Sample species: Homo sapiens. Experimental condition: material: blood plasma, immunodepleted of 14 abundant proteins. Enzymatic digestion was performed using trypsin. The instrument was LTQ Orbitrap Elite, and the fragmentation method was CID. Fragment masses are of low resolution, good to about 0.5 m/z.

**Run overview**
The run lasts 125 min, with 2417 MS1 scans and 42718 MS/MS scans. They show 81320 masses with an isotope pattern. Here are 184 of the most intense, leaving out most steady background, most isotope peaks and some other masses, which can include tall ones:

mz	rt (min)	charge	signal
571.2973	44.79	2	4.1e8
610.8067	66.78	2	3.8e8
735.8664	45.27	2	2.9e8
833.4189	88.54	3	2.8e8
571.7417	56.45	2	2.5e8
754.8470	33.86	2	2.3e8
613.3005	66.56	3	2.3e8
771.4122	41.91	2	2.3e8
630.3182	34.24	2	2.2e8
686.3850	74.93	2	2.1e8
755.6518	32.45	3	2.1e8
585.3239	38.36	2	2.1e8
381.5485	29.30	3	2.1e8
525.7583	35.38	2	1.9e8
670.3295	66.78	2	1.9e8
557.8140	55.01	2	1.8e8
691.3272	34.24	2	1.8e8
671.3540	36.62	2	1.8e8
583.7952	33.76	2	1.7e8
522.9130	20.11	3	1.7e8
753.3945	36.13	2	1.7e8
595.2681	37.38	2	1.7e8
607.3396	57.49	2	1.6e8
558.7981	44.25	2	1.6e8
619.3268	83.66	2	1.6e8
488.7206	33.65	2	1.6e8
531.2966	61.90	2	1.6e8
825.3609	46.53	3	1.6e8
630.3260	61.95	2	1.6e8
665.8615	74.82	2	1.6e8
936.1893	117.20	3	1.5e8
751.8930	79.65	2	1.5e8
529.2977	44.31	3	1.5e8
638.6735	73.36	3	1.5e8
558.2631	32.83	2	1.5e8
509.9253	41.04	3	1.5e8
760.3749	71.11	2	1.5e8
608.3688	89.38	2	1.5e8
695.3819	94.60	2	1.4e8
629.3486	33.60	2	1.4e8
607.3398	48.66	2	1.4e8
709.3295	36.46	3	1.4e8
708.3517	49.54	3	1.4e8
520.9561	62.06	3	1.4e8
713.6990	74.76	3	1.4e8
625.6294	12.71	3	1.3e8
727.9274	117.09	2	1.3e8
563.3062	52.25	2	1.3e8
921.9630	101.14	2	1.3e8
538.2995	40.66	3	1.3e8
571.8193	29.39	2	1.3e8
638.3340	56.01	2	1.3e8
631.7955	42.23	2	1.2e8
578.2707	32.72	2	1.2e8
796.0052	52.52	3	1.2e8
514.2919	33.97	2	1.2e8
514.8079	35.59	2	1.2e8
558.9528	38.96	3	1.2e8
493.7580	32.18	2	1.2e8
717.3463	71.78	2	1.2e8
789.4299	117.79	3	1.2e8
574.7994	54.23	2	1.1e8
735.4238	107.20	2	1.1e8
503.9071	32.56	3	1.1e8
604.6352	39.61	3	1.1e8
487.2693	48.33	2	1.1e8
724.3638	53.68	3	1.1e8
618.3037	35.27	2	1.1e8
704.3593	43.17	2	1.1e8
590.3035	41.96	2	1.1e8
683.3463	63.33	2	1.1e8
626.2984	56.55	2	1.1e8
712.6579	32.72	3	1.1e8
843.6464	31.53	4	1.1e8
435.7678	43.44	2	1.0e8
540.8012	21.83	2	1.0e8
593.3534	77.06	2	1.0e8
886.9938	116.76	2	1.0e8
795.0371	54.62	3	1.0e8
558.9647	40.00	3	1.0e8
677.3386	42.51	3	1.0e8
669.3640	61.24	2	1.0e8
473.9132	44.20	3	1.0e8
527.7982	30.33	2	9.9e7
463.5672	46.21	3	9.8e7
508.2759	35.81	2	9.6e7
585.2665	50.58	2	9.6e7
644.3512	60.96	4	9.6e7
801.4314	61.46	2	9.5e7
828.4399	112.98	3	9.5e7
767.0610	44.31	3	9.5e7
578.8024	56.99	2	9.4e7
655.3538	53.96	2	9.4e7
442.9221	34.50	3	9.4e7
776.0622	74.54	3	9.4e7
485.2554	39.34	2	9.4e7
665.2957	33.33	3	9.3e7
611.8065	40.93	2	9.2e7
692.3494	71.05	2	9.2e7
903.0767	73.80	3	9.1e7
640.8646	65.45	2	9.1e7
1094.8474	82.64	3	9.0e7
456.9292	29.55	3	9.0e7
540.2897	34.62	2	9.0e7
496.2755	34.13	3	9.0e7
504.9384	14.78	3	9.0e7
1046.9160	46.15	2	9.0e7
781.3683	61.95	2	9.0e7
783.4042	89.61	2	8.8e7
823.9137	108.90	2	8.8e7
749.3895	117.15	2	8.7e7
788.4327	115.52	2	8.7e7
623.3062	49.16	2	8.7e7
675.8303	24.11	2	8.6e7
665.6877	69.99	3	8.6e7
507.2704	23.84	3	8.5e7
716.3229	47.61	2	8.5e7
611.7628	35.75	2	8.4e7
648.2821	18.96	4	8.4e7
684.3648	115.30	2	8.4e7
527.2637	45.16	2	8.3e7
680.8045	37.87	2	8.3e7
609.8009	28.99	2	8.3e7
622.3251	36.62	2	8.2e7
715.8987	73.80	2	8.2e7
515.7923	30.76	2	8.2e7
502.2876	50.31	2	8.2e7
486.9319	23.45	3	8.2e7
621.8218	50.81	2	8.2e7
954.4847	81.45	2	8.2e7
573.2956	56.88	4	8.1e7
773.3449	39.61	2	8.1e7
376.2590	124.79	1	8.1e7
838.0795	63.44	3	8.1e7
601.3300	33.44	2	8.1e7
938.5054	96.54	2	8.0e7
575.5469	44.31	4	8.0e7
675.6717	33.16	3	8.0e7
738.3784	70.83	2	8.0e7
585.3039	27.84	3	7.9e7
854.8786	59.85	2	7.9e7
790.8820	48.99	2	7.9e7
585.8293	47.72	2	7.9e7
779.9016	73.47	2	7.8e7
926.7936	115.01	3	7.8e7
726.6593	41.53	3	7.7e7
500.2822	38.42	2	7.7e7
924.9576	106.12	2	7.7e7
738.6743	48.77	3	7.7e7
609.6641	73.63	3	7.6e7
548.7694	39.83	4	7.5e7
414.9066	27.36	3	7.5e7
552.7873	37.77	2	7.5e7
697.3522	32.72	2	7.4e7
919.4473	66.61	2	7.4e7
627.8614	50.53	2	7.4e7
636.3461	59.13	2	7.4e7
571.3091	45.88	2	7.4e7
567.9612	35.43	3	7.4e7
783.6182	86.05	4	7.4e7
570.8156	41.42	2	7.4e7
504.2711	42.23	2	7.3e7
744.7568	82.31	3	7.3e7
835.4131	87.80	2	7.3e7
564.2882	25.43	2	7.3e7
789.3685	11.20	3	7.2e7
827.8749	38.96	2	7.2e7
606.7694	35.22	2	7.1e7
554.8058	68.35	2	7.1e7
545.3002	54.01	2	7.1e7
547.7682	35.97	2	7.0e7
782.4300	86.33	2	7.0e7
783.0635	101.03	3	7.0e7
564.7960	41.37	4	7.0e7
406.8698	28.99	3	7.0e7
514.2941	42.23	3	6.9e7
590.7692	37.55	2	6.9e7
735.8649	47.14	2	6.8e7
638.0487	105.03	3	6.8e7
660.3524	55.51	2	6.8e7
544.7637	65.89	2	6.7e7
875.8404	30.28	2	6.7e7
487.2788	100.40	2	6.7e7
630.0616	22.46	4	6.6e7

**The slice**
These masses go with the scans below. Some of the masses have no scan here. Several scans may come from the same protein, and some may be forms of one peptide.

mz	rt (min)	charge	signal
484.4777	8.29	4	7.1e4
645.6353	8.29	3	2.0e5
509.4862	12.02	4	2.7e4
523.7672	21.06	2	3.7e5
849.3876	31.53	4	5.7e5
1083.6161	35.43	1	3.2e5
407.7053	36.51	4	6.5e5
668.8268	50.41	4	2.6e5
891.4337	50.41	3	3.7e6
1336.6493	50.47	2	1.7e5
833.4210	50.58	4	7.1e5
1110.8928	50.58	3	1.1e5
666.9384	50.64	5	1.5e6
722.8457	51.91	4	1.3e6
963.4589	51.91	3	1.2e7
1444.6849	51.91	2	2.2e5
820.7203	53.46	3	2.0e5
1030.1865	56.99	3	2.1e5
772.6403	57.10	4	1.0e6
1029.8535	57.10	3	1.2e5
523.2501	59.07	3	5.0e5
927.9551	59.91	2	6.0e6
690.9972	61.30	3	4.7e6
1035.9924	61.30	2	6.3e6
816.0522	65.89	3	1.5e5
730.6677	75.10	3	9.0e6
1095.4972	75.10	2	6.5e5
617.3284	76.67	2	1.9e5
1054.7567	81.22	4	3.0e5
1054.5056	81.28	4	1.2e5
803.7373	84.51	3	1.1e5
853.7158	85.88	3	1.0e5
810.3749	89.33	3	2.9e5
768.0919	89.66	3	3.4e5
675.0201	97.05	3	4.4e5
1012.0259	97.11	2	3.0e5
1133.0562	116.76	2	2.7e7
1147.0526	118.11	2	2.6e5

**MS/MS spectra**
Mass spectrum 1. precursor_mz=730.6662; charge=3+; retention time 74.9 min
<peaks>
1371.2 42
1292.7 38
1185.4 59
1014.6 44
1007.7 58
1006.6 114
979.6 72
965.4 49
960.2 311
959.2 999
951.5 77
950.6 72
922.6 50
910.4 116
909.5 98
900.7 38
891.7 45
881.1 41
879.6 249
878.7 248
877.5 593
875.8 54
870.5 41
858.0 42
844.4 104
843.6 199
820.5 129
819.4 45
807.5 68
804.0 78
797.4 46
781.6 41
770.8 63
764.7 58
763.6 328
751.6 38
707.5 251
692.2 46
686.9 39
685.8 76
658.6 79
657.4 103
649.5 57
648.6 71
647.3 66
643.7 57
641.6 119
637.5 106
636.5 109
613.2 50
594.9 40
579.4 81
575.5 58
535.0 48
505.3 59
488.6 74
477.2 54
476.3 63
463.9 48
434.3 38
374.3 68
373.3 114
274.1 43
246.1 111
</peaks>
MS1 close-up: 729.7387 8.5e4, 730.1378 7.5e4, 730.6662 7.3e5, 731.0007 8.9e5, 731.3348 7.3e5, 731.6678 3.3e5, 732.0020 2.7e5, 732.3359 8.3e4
Annotation: 959.2 y16^2 | 877.5 y8 | 763.6 y13^2 | 707.5 y6 | 878.7 y8 M+1 | 843.6 y14^2 | 820.5 y7 | 641.6 y11^2 | 1006.6 y9 | 636.5 y5 | 657.4 b10^2 | 909.5 b7 | 647.3 b5-H2O | 476.3 y4 | 505.3 b4 | 1007.7 y9 M+1 | 922.6 b15^2 | 274.1 b2 | 858.0 b14^2 | 434.3 b3
Interpretation: C[Carbamidomethyl]LC[Carbamidomethyl]AC[Carbamidomethyl]PFKFEGIAC[Carbamidomethyl]EISK, probability 99%
From: Complement component C9 (C9, P02748)

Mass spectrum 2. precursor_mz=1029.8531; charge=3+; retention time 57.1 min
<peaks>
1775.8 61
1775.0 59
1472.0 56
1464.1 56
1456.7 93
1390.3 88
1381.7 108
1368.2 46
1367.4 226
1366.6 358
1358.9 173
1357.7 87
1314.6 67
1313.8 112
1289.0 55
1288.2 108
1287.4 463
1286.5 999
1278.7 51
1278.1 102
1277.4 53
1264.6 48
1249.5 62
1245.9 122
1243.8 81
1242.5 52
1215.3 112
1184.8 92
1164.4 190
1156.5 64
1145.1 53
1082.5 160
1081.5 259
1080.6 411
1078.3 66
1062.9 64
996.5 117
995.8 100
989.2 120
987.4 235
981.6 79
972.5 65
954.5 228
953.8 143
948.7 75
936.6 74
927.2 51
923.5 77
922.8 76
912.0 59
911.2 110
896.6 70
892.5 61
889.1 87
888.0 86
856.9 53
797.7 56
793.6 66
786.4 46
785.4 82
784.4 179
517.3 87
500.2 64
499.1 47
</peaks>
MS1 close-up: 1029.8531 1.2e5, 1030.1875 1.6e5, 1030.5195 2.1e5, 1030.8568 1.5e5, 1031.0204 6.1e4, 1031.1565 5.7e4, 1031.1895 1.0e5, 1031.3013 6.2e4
Annotation: 1286.5 y22^2 | 1080.6 y9 | 1366.6 y23^2 | 1081.5 y9 M+1 | 1164.4 y20^2 | 784.4 y6 | 953.8 y24^3 | 1313.8 b11 | 911.2 y23^3 | 995.8 b17-H2O^2 or b17-NH3^2 | 1456.7 y12 | 517.3 b4 | 1357.7 y11 | 888.0 y15^2 | 785.4 y6 M+1 | 1243.8 y10 | 922.8 b16^2 | 936.6 y16-H2O^2 | 1314.6 b11 M+1 | 793.6 y13-H2O^2 | 500.2 b4-NH3 | 1775.8 y15 M+1 | 1775.0 y15 | 499.1 b4-H2O
Interpretation: EVKC[Carbamidomethyl]PFPSRPDNGFVNYPAKPTLYYK, probability 90%
From: Beta-2-glycoprotein 1 (APOH, P02749)

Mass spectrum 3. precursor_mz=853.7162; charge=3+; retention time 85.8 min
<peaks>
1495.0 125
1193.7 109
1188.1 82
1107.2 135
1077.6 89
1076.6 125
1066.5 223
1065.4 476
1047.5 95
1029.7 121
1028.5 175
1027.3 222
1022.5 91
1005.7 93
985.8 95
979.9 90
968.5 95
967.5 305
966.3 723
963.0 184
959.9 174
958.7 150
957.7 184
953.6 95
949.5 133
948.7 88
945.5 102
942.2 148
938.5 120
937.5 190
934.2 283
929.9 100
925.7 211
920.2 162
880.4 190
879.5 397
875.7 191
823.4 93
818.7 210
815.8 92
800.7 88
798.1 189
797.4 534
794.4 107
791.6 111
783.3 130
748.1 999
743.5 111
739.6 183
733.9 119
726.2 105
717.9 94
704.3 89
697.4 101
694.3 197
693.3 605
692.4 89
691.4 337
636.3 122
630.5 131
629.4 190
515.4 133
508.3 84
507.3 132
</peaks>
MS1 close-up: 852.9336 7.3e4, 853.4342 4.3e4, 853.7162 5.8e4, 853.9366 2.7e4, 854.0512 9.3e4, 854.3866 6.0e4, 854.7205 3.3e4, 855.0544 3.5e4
Annotation: 748.1 b12^2 or y13^2 | 966.3 y8 | 693.3 y6 | 797.4 b13^2 | 1065.4 y9 or b8 | 879.5 y7 | 691.4 b11^2 | 967.5 y8 M+1 | 934.2 b15^2 | 694.3 y6 M+1 | 880.4 y7 M+1 | 507.3 y4 | 636.3 y5 | 953.6 b16-H2O^2 | 1047.5 b8-H2O or y9-H2O | 1188.1 y19^2
Interpretation: SPFNNRWYQMGIVSWGEGC[Carbamidomethyl]DR, probability 99%
From: Prothrombin (F2, P00734)

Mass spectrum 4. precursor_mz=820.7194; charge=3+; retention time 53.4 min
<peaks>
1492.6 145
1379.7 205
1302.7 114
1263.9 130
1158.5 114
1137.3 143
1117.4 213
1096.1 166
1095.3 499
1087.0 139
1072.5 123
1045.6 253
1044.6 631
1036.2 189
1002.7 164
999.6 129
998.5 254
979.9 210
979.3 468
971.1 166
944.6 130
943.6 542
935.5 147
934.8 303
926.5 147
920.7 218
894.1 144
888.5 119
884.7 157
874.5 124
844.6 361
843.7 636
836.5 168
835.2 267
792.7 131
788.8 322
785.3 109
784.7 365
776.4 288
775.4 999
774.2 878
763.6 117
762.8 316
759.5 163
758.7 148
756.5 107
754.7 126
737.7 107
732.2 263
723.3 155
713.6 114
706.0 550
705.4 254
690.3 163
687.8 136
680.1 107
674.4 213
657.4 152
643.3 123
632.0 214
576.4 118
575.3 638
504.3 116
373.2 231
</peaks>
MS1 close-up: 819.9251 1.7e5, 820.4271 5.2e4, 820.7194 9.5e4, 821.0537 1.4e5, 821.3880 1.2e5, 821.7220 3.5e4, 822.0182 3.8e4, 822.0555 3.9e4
Annotation: 775.4 y7 | 575.3 y5 | 843.7 b14^2 | 1044.6 b18^2 | 943.6 b16^2 | 1095.3 b19^2 | 979.3 b17^2 | 776.4 y7 M+1 | 998.5 b8 | 373.2 y3 | 674.4 y6 | 894.1 b15^2 | 999.6 b8 M+1 | 874.5 y8 | 576.4 y5 M+1 | 504.3 y4 | 1158.5 b9 | 1302.7 y12
Interpretation: [Formyl]-RQEC[Carbamidomethyl]SIPVC[Carbamidomethyl]GQDQVTVAMTPR, probability 85% / other, probability 15%
From: Prothrombin (F2, P00734)

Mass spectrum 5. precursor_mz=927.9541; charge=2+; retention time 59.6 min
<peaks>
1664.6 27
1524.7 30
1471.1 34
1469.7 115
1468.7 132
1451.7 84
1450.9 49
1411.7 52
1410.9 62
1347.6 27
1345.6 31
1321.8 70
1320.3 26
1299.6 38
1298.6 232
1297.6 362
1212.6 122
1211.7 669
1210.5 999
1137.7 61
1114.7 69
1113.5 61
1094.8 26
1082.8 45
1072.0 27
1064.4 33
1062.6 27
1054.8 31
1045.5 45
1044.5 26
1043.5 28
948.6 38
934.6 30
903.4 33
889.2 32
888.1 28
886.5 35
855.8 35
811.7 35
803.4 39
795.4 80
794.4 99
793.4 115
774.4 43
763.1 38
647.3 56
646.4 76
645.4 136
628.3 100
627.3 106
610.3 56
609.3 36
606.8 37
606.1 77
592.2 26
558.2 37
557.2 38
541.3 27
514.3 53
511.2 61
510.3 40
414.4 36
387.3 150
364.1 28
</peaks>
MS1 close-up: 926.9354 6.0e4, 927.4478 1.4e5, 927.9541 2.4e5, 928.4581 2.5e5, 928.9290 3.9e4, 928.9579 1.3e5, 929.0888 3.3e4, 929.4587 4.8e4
Annotation: 1210.5 y10 | 1211.7 y10 M+1 | 1297.6 y11 | 1298.6 y11 M+1 | 387.3 y3 | 645.4 b7 | 1468.7 b14 | 1469.7 b14 M+1 | 627.3 b7-H2O | 1451.7 b14-NH3 | 1410.9 y12 | 1113.5 y9 | 1450.9 b14-H2O | 774.4 y6 | 763.1 y13^2 | 886.5 y7-NH3 | 1064.4 b11-NH3 | 903.4 y7 | 934.6 b10-H2O | 1524.7 y13 | 541.3 b6-NH3
Interpretation: GSSVNLSPPLEQC[Carbamidomethyl]VPDR, probability 99%
From: Prothrombin (F2, P00734)

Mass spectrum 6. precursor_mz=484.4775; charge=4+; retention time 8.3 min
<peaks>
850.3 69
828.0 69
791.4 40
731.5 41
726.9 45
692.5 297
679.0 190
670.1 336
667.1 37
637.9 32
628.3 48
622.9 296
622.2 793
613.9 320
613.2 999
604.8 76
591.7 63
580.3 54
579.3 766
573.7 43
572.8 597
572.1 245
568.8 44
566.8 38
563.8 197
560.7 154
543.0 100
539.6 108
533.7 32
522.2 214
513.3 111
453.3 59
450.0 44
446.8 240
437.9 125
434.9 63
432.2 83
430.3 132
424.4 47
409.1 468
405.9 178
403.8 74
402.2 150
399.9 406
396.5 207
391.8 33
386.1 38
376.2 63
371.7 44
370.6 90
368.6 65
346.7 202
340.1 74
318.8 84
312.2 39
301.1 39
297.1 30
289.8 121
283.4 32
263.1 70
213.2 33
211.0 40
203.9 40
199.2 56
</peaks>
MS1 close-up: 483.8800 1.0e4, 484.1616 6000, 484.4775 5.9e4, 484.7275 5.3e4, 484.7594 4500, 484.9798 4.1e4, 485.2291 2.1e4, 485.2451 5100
Annotation: 613.2 b11-H2O^2 | 622.2 b11^2 | 579.3 y5 | 572.8 b10^2 | 692.5 y6 | 446.8 y8^2 | 522.2 b9^2 | 396.5 y7^2 | 346.7 y6^2 | 563.8 b10-H2O^2 | 679.0 b12^2 | 560.7 y11^2 | 437.9 y8-H2O^2 | 513.3 b9-H2O^2 | 580.3 y5 M+1 | 791.4 y7 | 301.1 y3-H2O
Interpretation: KC[Carbamidomethyl]HTC[Carbamidomethyl]QNGGTVILM[Oxidation]DGK, probability 99%
From: Complement component C9 (C9, P02748)

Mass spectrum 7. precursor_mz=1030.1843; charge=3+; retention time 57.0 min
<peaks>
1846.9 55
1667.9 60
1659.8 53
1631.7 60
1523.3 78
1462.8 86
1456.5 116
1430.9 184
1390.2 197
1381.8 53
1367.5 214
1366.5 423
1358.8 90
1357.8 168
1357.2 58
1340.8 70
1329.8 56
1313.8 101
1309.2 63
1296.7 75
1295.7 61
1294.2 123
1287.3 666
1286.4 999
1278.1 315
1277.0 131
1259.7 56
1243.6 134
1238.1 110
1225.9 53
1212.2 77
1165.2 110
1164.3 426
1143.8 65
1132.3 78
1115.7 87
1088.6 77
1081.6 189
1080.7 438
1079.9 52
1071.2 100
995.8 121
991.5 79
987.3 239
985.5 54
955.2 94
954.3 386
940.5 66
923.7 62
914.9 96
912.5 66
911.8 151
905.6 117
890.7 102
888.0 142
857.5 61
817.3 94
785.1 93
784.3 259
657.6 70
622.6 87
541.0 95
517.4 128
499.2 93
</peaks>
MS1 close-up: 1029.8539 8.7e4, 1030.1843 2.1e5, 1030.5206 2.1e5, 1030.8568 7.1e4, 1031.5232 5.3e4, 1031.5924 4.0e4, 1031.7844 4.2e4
Annotation: 1286.4 y22^2 | 1080.7 y9 | 1164.3 y20^2 | 1366.5 y23^2 | 954.3 y24^3 | 784.3 y6 | 987.3 y25^3 | 1390.2 b24^2 | 1081.6 y9 M+1 | 1430.9 y24^2 | 1357.8 y11 | 911.8 y23^3 | 1243.6 y10 | 517.4 b4 | 1238.1 y21^2 | 1313.8 b11 | 914.9 b16-NH3^2 or b16-H2O^2 | 541.0 y9^2 | 817.3 b14^2 | 499.2 b4-H2O | 1358.8 y11 M+1 | 622.6 y10^2 | 1462.8 b25-H2O^2 | 1296.7 b11-NH3 | 912.5 y7 | 923.7 b16^2 | 857.5 b15-H2O^2 | 1295.7 b11-H2O | 985.5 y17-H2O^2
Interpretation: EVKC[Carbamidomethyl]PFPSRPDN[Deamidated]GFVNYPAKPTLYYK, probability 40% / EVKC[Carbamidomethyl]PFPSRPDNGFVNYPAKPTLYYK with an M+1 precursor, probability 15% / EVKC[Carbamidomethyl]PFPSRPDNGFVN[Deamidated]YPAKPTLYYK, probability 10% / other, probability 35%
From: Beta-2-glycoprotein 1 (APOH, P02749), if the peptide is right

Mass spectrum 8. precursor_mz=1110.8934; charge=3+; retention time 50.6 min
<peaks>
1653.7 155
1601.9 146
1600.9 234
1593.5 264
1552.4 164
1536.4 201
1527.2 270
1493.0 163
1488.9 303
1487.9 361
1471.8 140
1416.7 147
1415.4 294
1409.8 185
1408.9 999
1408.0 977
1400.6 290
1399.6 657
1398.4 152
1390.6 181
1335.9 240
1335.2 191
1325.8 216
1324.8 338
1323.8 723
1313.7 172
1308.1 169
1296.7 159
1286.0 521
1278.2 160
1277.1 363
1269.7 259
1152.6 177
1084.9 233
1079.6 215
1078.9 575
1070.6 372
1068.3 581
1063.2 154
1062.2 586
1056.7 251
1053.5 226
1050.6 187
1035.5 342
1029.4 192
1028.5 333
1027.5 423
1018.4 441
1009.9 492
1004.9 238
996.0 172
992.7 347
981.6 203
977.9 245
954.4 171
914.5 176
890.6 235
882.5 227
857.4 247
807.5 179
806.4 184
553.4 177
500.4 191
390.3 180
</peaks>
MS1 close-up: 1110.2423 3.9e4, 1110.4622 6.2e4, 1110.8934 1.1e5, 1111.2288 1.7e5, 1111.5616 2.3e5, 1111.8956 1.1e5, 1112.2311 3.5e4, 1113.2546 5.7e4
Compared with scan 2, this peptide measures about 243.12 Da heavier. Recurring here: scan 2's b11. Moved by the same mass, divided by the ion's charge: that scan's y6 to 1027.5 (y8 here), y9 to 1323.8 (y11 here), y11 to 1600.9 (y13 here), y15^2 to 1009.9 (y17^2 here), y20^2 to 1286.0 (y22^2 here).
Annotation: 1408.0 y24^2 | 1323.8 y11 | 1068.3 y27^3 | 1286.0 y22^2 | 1009.9 y17^2 | 1027.5 y8 | 1487.9 y25^2 | 1324.8 y11 M+1 | 1028.5 y8 M+1 | 1004.9 b17^2 | 1600.9 y13 | 1079.6 b19-H2O^2 | 390.3 y3 | 553.4 y4 | 1152.6 b20^2 | 1313.7 b11 | 1308.1 b23^2 | 1296.7 b11-NH3 | 1601.9 y13 M+1
Interpretation: EVKC[Carbamidomethyl]PFPSRPDNGFVNYPAKPTLYYKDK, probability 90%
From: Beta-2-glycoprotein 1 (APOH, P02749)

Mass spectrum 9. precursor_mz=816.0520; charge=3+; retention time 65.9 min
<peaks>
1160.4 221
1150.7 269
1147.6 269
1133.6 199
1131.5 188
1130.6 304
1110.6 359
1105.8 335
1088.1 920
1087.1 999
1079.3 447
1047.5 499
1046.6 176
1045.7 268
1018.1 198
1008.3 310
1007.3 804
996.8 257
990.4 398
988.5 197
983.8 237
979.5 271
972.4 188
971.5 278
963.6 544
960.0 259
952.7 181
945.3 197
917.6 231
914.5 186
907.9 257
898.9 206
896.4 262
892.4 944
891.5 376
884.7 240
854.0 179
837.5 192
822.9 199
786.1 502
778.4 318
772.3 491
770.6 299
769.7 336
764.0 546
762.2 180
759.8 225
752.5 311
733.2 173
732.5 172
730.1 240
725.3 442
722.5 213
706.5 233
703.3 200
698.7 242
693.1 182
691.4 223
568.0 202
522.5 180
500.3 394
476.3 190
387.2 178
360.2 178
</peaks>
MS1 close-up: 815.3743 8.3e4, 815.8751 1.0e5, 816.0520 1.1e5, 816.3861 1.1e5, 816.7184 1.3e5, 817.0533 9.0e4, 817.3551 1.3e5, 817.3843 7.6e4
Against scan 1, this peptide measures about 256.16 Da heavier. Moved by the same mass, divided by the ion's charge: that scan's y4 to 732.5 (y6 here), y5 to 892.4 (y7 here), y6 to 963.6 (y8 here), y8 to 1133.6 (y10 here), y11^2 to 769.7 (y13^2 here).
Annotation: 892.4 y7 | 1007.3 y17^2 | 963.6 y8 | 725.3 y18^3 | 891.5 y15^2 | 769.7 y13^2 | 971.5 y16^2 | 1150.7 b19^2 | 1133.6 y10 | 762.2 b6 | 732.5 y6
Interpretation: C[Carbamidomethyl]LC[Carbamidomethyl]AC[Carbamidomethyl]PFKFEGIAC[Carbamidomethyl]EISKQK, probability 99%
From: Complement component C9 (C9, P02748)

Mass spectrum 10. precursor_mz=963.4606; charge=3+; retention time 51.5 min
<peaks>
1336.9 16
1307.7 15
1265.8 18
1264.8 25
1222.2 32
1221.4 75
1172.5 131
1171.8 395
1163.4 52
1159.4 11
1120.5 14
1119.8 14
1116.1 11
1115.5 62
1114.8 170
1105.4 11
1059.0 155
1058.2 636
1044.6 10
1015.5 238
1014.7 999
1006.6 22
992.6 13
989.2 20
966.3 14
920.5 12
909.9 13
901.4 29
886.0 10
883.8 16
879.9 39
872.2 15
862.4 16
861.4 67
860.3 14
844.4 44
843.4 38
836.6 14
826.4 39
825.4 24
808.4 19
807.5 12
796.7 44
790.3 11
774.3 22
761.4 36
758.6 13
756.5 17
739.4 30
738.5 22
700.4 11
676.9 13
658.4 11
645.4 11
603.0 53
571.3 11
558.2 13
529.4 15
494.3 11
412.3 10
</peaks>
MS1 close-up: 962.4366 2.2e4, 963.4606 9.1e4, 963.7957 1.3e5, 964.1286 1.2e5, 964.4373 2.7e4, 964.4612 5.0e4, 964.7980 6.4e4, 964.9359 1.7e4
Annotation: 1014.7 y17^2 | 1058.2 y18^2 | 1171.8 y20^2 | 1114.8 y19^2 | 1221.4 y21^2 | 861.4 b9 | 603.0 y10^2 | 796.7 y13^2 | 844.4 b9-NH3 | 761.4 y6-H2O | 1264.8 y22^2 | 774.3 b8 | 862.4 b9 M+1
Interpretation: SEGSSVNLSPPLEQC[Carbamidomethyl]VPDRGQQYQGR, probability 99%
From: Prothrombin (F2, P00734)

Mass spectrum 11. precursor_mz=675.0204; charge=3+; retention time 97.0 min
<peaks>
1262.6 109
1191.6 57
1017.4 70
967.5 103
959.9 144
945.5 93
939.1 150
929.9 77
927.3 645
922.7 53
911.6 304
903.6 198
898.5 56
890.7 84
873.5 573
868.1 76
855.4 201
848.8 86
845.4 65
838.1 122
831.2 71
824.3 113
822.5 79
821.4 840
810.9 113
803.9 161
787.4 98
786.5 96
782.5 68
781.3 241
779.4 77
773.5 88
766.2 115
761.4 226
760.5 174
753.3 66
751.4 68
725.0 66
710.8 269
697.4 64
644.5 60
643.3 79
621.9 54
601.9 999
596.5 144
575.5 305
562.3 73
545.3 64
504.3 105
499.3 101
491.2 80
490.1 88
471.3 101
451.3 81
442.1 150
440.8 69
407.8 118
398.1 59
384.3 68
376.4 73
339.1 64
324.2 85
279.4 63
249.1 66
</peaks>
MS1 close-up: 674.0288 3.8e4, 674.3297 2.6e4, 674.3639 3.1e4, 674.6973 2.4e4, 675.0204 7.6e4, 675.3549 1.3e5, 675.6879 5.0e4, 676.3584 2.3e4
Annotation: 601.9 y11^2 | 821.4 b8 | 575.5 y6 | 761.4 y7 | 903.6 b17^2 | 760.5 b14^2 | 803.9 b15^2 | 939.1 b18^2 | 596.5 b11^2 | 1262.6 b12 | 504.3 y5 | 945.5 y9 | 822.5 b8 M+1 | 751.4 b14-H2O^2 | 725.0 b13^2 | 1191.6 b11
Interpretation: [Formyl]-LAVTTHGLPC[Carbamidomethyl]LAWASAQAK, probability 85% / other, probability 15%
From: Prothrombin (F2, P00734)

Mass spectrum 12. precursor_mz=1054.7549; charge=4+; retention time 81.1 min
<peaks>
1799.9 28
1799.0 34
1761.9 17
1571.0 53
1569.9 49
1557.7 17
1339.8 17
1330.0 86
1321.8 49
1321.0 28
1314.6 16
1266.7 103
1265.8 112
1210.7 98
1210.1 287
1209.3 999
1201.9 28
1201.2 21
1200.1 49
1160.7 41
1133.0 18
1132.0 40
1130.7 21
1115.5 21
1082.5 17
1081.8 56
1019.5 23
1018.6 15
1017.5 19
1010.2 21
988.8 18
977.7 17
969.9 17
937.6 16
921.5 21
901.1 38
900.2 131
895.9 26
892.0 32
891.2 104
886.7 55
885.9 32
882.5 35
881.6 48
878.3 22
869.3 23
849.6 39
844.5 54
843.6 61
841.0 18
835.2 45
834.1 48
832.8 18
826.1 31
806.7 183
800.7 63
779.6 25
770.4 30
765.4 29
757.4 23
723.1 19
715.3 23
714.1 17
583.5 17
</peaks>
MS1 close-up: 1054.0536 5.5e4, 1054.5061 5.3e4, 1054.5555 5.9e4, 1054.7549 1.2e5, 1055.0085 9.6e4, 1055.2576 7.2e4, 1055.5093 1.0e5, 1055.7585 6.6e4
Annotation: 1209.3 y22^2 | 806.7 y22^3 | 900.2 b17^2 | 1265.8 y23^2 | 891.2 b17-H2O^2 | 1330.0 y24^2 | 1081.8 y19^2 | 1200.1 y22-H2O^2 | 881.6 y15^2 | 1160.7 y21^2 | 1132.0 y20^2 | 1799.0 b17 | 1799.9 b17 M+1 | 757.4 y6-NH3 | 921.5 y7 | 1115.5 b10 | 1557.7 b15
Interpretation: TPFVTHPGYDTGNGIQLPGTSGQQPSVGQQMIFEEHGFR with an M+1 precursor, probability 55% / TPFVTHPGYDTGN[Deamidated]GIQLPGTSGQQPSVGQQMIFEEHGFR, probability 20% / TPFVTHPGYDTGNGIQ[Deamidated]LPGTSGQQPSVGQQMIFEEHGFR, probability 5% / other, probability 20%
From: Fibronectin (FN1, P02751), if the peptide is right

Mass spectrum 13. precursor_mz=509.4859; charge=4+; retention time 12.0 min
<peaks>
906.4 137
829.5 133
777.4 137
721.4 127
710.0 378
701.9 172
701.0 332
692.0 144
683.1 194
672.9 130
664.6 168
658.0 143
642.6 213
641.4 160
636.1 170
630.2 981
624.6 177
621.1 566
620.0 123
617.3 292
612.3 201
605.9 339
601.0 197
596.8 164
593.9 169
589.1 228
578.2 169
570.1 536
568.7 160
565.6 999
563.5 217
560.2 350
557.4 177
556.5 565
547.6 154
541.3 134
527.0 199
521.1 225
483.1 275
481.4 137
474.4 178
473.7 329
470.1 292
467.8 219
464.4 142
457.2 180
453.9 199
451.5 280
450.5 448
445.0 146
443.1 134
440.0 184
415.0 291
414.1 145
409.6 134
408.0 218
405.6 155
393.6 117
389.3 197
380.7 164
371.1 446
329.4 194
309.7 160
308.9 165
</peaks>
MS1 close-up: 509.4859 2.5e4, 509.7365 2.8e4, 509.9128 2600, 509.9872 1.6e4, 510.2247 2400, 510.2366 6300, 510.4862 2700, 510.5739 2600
Annotation: 565.6 y11^2 | 630.2 y12^2 | 450.5 y9^2 | 710.0 y13^2 | 473.7 y13^3 | 617.3 b5 | 453.9 b7^2 | 389.3 b6^2 | 457.2 b4 | 568.7 b9^2 | 777.4 b6 | 906.4 b7 | 541.3 y5
Interpretation: KAEQC[Carbamidomethyl]C[Carbamidomethyl]EETASSISLHGK, probability 99%
From: Complement component C9 (C9, P02748)

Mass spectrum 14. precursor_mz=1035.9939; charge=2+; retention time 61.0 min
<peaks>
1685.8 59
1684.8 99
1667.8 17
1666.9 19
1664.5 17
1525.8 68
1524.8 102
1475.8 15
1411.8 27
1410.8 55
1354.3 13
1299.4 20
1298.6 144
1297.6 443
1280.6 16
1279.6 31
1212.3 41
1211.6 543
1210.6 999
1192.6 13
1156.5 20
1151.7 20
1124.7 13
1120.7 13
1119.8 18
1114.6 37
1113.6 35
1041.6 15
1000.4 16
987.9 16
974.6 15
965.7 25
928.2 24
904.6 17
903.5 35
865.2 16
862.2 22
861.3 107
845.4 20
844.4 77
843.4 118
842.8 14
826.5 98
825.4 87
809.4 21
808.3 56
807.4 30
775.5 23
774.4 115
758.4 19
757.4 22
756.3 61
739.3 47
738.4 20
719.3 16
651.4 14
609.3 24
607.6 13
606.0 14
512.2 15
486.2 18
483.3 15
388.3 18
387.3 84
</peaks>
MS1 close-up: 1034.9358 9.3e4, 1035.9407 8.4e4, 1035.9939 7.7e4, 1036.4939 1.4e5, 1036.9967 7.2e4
Compared with scan 5, this peptide measures about 216.08 Da heavier. Shared peaks include that scan's y3, y7, y9, y10, y11, y12 and y13. Moved by the same mass: scan 5's b7 to 861.3 (b9 here), b14 to 1684.8 (b16 here).
Annotation: 1210.6 y10 | 1211.6 y10 M+1 | 1297.6 y11 | 1298.6 y11 M+1 | 843.4 b9-H2O | 774.4 y6 or b8 | 861.3 b9 | 1524.8 y13 | 1684.8 b16 | 387.3 y3 | 1525.8 y13 M+1 | 1685.8 b16 M+1 | 1410.8 y12 | 1113.6 y9 | 903.5 y7 | 1411.8 y12 M+1 | 928.2 y17^2 | 862.2 b9 M+1 | 1151.7 b12-NH3 | 388.3 y3 M+1 | 904.6 y7 M+1
Interpretation: SEGSSVNLSPPLEQC[Carbamidomethyl]VPDR, probability 99%
From: Prothrombin (F2, P00734)

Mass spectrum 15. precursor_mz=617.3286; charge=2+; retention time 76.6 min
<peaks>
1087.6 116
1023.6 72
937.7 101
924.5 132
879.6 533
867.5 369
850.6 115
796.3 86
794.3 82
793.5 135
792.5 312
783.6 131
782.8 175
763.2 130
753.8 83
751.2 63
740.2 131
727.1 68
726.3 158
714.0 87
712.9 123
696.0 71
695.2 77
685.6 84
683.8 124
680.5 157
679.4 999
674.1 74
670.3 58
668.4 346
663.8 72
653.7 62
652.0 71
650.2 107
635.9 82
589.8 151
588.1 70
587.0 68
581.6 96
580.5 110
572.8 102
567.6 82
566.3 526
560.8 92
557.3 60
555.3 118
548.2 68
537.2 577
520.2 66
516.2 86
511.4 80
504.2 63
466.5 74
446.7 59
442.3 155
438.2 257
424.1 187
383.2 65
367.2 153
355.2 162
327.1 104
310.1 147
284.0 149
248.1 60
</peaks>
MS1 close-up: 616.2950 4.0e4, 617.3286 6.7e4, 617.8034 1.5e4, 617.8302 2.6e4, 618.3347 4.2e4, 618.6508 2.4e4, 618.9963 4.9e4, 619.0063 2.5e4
Annotation: 679.4 y6 | 537.2 b6-H2O | 879.6 y8 | 566.3 y5 | 867.5 b9 | 668.4 b7 | 792.5 y7 | 438.2 y4 | 424.1 b5-H2O | 355.2 b4 | 680.5 y6 M+1 | 442.3 b5 | 367.2 y3 | 284.0 b3 | 310.1 y2 | 793.5 y7 M+1 | 924.5 b10 | 555.3 b6 | 1087.6 b11 | 327.1 a4 | 511.4 y10^2 | 548.2 y5-H2O
Interpretation: ET[Dehydrated]AASLLQAGYK, probability 55% / E[Dehydrated]TAASLLQAGYK, probability 35%
From: Prothrombin (F2, P00734)

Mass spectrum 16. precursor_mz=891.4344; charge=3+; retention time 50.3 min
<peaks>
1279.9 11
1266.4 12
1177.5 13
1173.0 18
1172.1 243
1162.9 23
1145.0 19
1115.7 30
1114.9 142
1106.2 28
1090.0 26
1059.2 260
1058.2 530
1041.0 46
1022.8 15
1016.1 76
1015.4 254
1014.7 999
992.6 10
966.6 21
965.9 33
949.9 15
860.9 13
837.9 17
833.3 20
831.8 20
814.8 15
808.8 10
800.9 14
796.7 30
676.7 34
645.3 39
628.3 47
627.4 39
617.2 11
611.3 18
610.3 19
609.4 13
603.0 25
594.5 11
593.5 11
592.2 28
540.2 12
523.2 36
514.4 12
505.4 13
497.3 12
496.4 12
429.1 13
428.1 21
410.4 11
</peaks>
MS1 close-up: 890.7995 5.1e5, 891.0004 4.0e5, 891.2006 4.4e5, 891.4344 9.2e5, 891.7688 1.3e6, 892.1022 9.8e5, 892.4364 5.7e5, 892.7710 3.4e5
Against scan 10, the neutral mass is about 216.08 Da lighter. The peaks in common include scan 10's y10^2, y13^2, y17^2, y18^2, y19^2 and y20^2. Shifted by that mass: scan 10's b9 to 645.3 (b7 here).
Annotation: 1014.7 y17^2 | 1058.2 y18^2 | 1172.1 y20^2 | 1114.9 y19^2 | 628.3 b7-NH3 | 645.3 b7 | 627.4 b7-H2O | 523.2 y4 | 965.9 y16^2 | 796.7 y13^2 | 603.0 y10^2 | 428.1 b5-NH3
Interpretation: GSSVNLSPPLEQC[Carbamidomethyl]VPDRGQQYQGR, probability 90%
From: Prothrombin (F2, P00734)

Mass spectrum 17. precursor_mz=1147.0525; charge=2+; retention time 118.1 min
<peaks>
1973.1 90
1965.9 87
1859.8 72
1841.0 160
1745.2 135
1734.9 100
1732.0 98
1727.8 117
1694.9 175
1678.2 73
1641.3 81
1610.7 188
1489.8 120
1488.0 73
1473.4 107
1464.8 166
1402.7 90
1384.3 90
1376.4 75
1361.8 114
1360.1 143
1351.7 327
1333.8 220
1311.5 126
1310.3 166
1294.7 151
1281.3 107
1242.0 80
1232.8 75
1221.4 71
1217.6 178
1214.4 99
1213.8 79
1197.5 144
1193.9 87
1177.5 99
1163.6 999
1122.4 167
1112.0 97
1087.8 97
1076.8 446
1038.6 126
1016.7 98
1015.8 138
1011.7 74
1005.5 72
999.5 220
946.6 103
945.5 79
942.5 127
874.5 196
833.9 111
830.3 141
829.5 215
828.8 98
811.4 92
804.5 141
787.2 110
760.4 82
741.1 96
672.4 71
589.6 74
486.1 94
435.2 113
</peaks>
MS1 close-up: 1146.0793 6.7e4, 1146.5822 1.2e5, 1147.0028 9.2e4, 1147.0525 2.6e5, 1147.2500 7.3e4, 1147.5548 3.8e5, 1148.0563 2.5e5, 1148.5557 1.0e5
Annotation: none made
Interpretation: unassigned

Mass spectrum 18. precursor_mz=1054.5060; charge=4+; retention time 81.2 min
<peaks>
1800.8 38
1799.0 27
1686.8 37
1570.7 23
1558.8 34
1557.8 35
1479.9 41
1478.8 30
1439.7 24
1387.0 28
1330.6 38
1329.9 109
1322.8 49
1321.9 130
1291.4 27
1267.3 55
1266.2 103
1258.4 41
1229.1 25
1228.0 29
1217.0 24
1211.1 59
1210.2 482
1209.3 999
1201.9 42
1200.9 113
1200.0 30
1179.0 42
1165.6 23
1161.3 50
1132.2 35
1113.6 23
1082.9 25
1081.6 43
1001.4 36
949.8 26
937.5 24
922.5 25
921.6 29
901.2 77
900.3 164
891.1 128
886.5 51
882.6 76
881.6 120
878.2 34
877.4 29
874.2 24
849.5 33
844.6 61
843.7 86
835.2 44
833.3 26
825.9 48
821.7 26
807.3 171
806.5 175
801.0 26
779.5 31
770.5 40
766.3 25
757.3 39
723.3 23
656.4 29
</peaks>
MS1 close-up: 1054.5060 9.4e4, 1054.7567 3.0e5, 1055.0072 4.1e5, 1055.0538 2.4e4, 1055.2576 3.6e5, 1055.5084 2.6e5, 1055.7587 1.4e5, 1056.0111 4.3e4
Annotation: 1209.3 y22^2 | 806.5 y22^3 | 900.3 b17^2 | 891.1 b17-H2O^2 | 881.6 y15^2 | 1200.9 y22-NH3^2 | 1329.9 y24^2 | 843.7 b16^2 | 1081.6 y19^2 | 757.3 y6-NH3 | 1132.2 y20^2 | 1557.8 b15 | 1558.8 b15 M+1 | 1478.8 y12 | 921.6 y7 | 1799.0 b17 | 1165.6 y9
Interpretation: TPFVTHPGYDTGNGIQLPGTSGQQPSVGQQMIFEEHGFR, probability 90%
From: Fibronectin (FN1, P02751)

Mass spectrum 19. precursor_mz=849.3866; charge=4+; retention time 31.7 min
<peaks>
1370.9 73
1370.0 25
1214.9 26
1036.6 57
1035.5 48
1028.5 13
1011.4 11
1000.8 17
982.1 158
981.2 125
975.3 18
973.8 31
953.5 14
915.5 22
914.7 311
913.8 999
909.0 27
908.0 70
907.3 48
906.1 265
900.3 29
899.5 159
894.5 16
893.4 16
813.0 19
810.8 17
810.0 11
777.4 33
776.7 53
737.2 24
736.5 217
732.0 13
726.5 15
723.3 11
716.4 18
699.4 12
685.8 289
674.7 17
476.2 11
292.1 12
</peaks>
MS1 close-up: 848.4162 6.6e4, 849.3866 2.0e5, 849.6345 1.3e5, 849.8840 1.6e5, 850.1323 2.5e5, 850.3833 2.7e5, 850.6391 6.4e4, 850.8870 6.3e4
Annotation: none made
Interpretation: no confident match

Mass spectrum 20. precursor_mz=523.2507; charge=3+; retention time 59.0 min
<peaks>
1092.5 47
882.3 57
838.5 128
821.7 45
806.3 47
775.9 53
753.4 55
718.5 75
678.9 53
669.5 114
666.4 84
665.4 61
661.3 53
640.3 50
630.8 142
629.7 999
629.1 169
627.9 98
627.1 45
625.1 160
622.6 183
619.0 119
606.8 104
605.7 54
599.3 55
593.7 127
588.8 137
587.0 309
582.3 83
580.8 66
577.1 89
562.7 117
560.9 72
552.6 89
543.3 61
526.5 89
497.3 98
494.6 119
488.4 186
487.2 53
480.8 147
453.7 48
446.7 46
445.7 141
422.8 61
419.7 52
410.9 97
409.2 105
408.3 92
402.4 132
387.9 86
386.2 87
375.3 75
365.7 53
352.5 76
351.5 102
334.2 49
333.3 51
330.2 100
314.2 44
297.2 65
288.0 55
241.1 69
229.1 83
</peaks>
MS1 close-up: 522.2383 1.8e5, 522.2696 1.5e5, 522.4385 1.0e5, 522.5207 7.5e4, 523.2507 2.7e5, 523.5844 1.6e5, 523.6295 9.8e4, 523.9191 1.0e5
Annotation: 488.4 y8^2 | 838.5 y7 | 409.2 b6^2 | 410.9 y7-H2O^2 | 552.6 y9^2 | 297.2 b4^2 | 365.7 b5^2 | 419.7 y7^2 | 333.3 y2
Interpretation: [Formyl]-C[Carbamidomethyl]FKEHSSLAFWK, probability 55% / C[Carbamidomethyl]FK[Formyl]EHSSLAFWK, probability 15% / other, probability 30%
From: Beta-2-glycoprotein 1 (APOH, P02749), if the peptide is right

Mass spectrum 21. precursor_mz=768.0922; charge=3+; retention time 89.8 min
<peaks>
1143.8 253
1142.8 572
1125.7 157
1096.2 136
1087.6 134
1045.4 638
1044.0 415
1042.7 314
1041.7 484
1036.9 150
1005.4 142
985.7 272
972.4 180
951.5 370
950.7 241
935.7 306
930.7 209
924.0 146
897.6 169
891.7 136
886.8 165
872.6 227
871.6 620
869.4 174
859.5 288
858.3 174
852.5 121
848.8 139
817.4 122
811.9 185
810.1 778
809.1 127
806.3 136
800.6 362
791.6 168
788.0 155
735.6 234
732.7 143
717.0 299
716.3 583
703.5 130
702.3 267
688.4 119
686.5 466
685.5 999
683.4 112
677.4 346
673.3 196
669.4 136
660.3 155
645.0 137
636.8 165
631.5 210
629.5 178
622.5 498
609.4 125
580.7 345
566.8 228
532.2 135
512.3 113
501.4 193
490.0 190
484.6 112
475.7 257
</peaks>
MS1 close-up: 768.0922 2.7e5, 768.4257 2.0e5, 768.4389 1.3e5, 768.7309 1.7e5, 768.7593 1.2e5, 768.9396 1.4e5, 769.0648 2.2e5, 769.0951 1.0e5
Annotation: 685.5 y6 | 871.6 y7 | 716.3 b13^2 | 1142.8 y10 | 622.5 b11-H2O^2 | 1041.7 y9 | 686.5 y6 M+1 | 951.5 y16^2 | 677.4 b6 or y12^2 | 580.7 b10^2 | 1042.7 y9 M+1 | 1143.8 y10 M+1 | 950.7 b8 | 872.6 y7 M+1 | 631.5 b11^2 | 858.3 b15^2 | 660.3 b12^2 or b6-NH3
Interpretation: GGMRKFIC[Carbamidomethyl]PLTGLWPINTLK, probability 99%
From: Beta-2-glycoprotein 1 (APOH, P02749)

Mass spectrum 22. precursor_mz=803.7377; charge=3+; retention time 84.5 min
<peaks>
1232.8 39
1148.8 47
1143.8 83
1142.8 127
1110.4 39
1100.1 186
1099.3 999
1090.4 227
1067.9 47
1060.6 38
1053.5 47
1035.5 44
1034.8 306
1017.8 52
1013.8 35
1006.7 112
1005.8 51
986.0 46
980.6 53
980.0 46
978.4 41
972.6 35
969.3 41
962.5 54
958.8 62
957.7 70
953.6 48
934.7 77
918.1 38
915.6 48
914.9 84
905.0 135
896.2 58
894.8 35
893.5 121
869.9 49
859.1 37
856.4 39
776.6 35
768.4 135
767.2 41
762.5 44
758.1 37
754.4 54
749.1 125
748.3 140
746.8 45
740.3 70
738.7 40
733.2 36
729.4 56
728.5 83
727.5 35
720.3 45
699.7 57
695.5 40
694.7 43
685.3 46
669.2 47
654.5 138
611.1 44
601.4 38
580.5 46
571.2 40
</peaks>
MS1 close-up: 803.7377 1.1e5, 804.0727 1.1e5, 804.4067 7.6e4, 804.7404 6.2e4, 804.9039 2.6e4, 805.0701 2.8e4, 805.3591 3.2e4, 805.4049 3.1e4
Annotation: 1099.3 y19^2 | 1034.8 y18^2 | 1090.4 y19-H2O^2 or y19-NH3^2 | 748.3 y12^2 | 654.5 y10^2 | 905.0 y15^2 | 914.9 b17-H2O^2 | 601.4 b6
Interpretation: IVEGSDAEIGMSPWQVM[Oxidation]LFRK, probability 75% / IVEGSDAEIGM[Oxidation]SPWQVMLFRK, probability 20%
From: Prothrombin (F2, P00734)

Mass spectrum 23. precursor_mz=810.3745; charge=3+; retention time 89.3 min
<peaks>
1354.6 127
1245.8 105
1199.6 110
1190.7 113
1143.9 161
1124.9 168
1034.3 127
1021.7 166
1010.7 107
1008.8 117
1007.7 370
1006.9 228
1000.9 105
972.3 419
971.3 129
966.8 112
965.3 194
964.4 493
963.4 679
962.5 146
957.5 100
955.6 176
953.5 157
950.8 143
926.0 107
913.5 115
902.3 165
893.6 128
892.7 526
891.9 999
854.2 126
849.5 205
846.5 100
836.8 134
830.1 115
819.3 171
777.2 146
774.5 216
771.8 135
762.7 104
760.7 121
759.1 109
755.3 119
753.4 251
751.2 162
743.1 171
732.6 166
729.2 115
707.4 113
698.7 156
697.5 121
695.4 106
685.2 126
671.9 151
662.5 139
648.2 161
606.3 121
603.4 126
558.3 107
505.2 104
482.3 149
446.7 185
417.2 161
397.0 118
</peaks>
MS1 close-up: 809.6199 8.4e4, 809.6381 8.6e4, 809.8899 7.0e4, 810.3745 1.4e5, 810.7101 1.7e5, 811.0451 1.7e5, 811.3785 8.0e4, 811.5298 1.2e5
Annotation: 891.9 y15^2 | 963.4 y8 | 892.7 y7 | 964.4 y8 M+1 | 849.5 b14^2 | 732.6 y6 | 417.2 b3 | 648.2 b5 | 1143.9 y19^2 | 893.6 y7 M+1 | 603.4 y5
Interpretation: C[Pyro-carbamidomethyl]LC[Carbamidomethyl]AC[Carbamidomethyl]PFKFEGIAC[Carbamidomethyl]EISKQK, probability 40% / other, probability 60%
From: Complement component C9 (C9, P02748), if the peptide is right

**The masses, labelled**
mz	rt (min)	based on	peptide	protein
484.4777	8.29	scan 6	KC[Carbamidomethyl]HTC[Carbamidomethyl]QNGGTVILM[Oxidation]DGK	C9
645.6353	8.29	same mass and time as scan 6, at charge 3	KC[Carbamidomethyl]HTC[Carbamidomethyl]QNGGTVILM[Oxidation]DGK	C9
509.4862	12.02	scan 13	KAEQC[Carbamidomethyl]C[Carbamidomethyl]EETASSISLHGK	C9
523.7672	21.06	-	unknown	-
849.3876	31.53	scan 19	unknown	-
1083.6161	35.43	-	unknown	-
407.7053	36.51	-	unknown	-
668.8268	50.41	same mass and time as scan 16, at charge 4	GSSVNLSPPLEQC[Carbamidomethyl]VPDRGQQYQGR	F2
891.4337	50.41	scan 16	GSSVNLSPPLEQC[Carbamidomethyl]VPDRGQQYQGR	F2
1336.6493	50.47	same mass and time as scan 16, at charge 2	GSSVNLSPPLEQC[Carbamidomethyl]VPDRGQQYQGR	F2
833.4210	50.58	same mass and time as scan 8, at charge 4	EVKC[Carbamidomethyl]PFPSRPDNGFVNYPAKPTLYYKDK	APOH
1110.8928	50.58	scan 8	EVKC[Carbamidomethyl]PFPSRPDNGFVNYPAKPTLYYKDK	APOH
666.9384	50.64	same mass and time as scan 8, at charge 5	EVKC[Carbamidomethyl]PFPSRPDNGFVNYPAKPTLYYKDK	APOH
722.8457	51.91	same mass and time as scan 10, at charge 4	SEGSSVNLSPPLEQC[Carbamidomethyl]VPDRGQQYQGR	F2
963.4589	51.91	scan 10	SEGSSVNLSPPLEQC[Carbamidomethyl]VPDRGQQYQGR	F2
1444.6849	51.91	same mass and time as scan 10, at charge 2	SEGSSVNLSPPLEQC[Carbamidomethyl]VPDRGQQYQGR	F2
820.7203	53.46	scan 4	[Formyl]-RQEC[Carbamidomethyl]SIPVC[Carbamidomethyl]GQDQVTVAMTPR	F2
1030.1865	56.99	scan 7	EVKC[Carbamidomethyl]PFPSRPDN[Deamidated]GFVNYPAKPTLYYK (only a guess)	APOH, if the peptide is right
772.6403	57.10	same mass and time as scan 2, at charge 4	EVKC[Carbamidomethyl]PFPSRPDNGFVNYPAKPTLYYK	APOH
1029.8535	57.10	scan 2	EVKC[Carbamidomethyl]PFPSRPDNGFVNYPAKPTLYYK	APOH
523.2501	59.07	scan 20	[Formyl]-C[Carbamidomethyl]FKEHSSLAFWK (uncertain)	APOH, if the peptide is right
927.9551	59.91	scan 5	GSSVNLSPPLEQC[Carbamidomethyl]VPDR	F2
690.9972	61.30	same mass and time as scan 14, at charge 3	SEGSSVNLSPPLEQC[Carbamidomethyl]VPDR	F2
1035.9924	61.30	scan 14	SEGSSVNLSPPLEQC[Carbamidomethyl]VPDR	F2
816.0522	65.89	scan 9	C[Carbamidomethyl]LC[Carbamidomethyl]AC[Carbamidomethyl]PFKFEGIAC[Carbamidomethyl]EISKQK	C9
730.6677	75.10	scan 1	C[Carbamidomethyl]LC[Carbamidomethyl]AC[Carbamidomethyl]PFKFEGIAC[Carbamidomethyl]EISK	C9
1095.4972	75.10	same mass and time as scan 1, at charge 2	C[Carbamidomethyl]LC[Carbamidomethyl]AC[Carbamidomethyl]PFKFEGIAC[Carbamidomethyl]EISK	C9
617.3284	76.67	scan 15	ET[Dehydrated]AASLLQAGYK (site uncertain)	F2
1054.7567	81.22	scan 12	TPFVTHPGYDTGNGIQLPGTSGQQPSVGQQMIFEEHGFR with an M+1 precursor (uncertain)	FN1, if the peptide is right
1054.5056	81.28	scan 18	TPFVTHPGYDTGNGIQLPGTSGQQPSVGQQMIFEEHGFR	FN1
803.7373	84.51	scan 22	IVEGSDAEIGMSPWQVM[Oxidation]LFRK (site uncertain)	F2
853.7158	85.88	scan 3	SPFNNRWYQMGIVSWGEGC[Carbamidomethyl]DR	F2
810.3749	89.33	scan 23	C[Pyro-carbamidomethyl]LC[Carbamidomethyl]AC[Carbamidomethyl]PFKFEGIAC[Carbamidomethyl]EISKQK (only a guess)	C9, if the peptide is right
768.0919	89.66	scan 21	GGMRKFIC[Carbamidomethyl]PLTGLWPINTLK	APOH
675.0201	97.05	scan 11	[Formyl]-LAVTTHGLPC[Carbamidomethyl]LAWASAQAK	F2
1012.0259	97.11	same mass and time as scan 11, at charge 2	[Formyl]-LAVTTHGLPC[Carbamidomethyl]LAWASAQAK	F2
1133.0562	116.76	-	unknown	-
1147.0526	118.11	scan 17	unknown	-

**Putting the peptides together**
- Scans 1, 6, 9 and 13: 4 peptides of Complement component C9 (C9, P02748). These scans cover residues 250-267 and 509-545 of its 559 residues. Scan 23 may belong here too.
- Scans 2, 8 and 21: 3 peptides of Beta-2-glycoprotein 1 (APOH, P02749). These scans cover residues 59-78 and 202-229 of its 345 residues. Scans 7 and 20 may belong here too.
- Scans 3, 4, 5, 10, 11, 14, 15, 16 and 22: 9 peptides of Prothrombin (F2, P00734). These scans cover residues 178-243, 364-384, 487-498 and 576-596 of its 622 residues.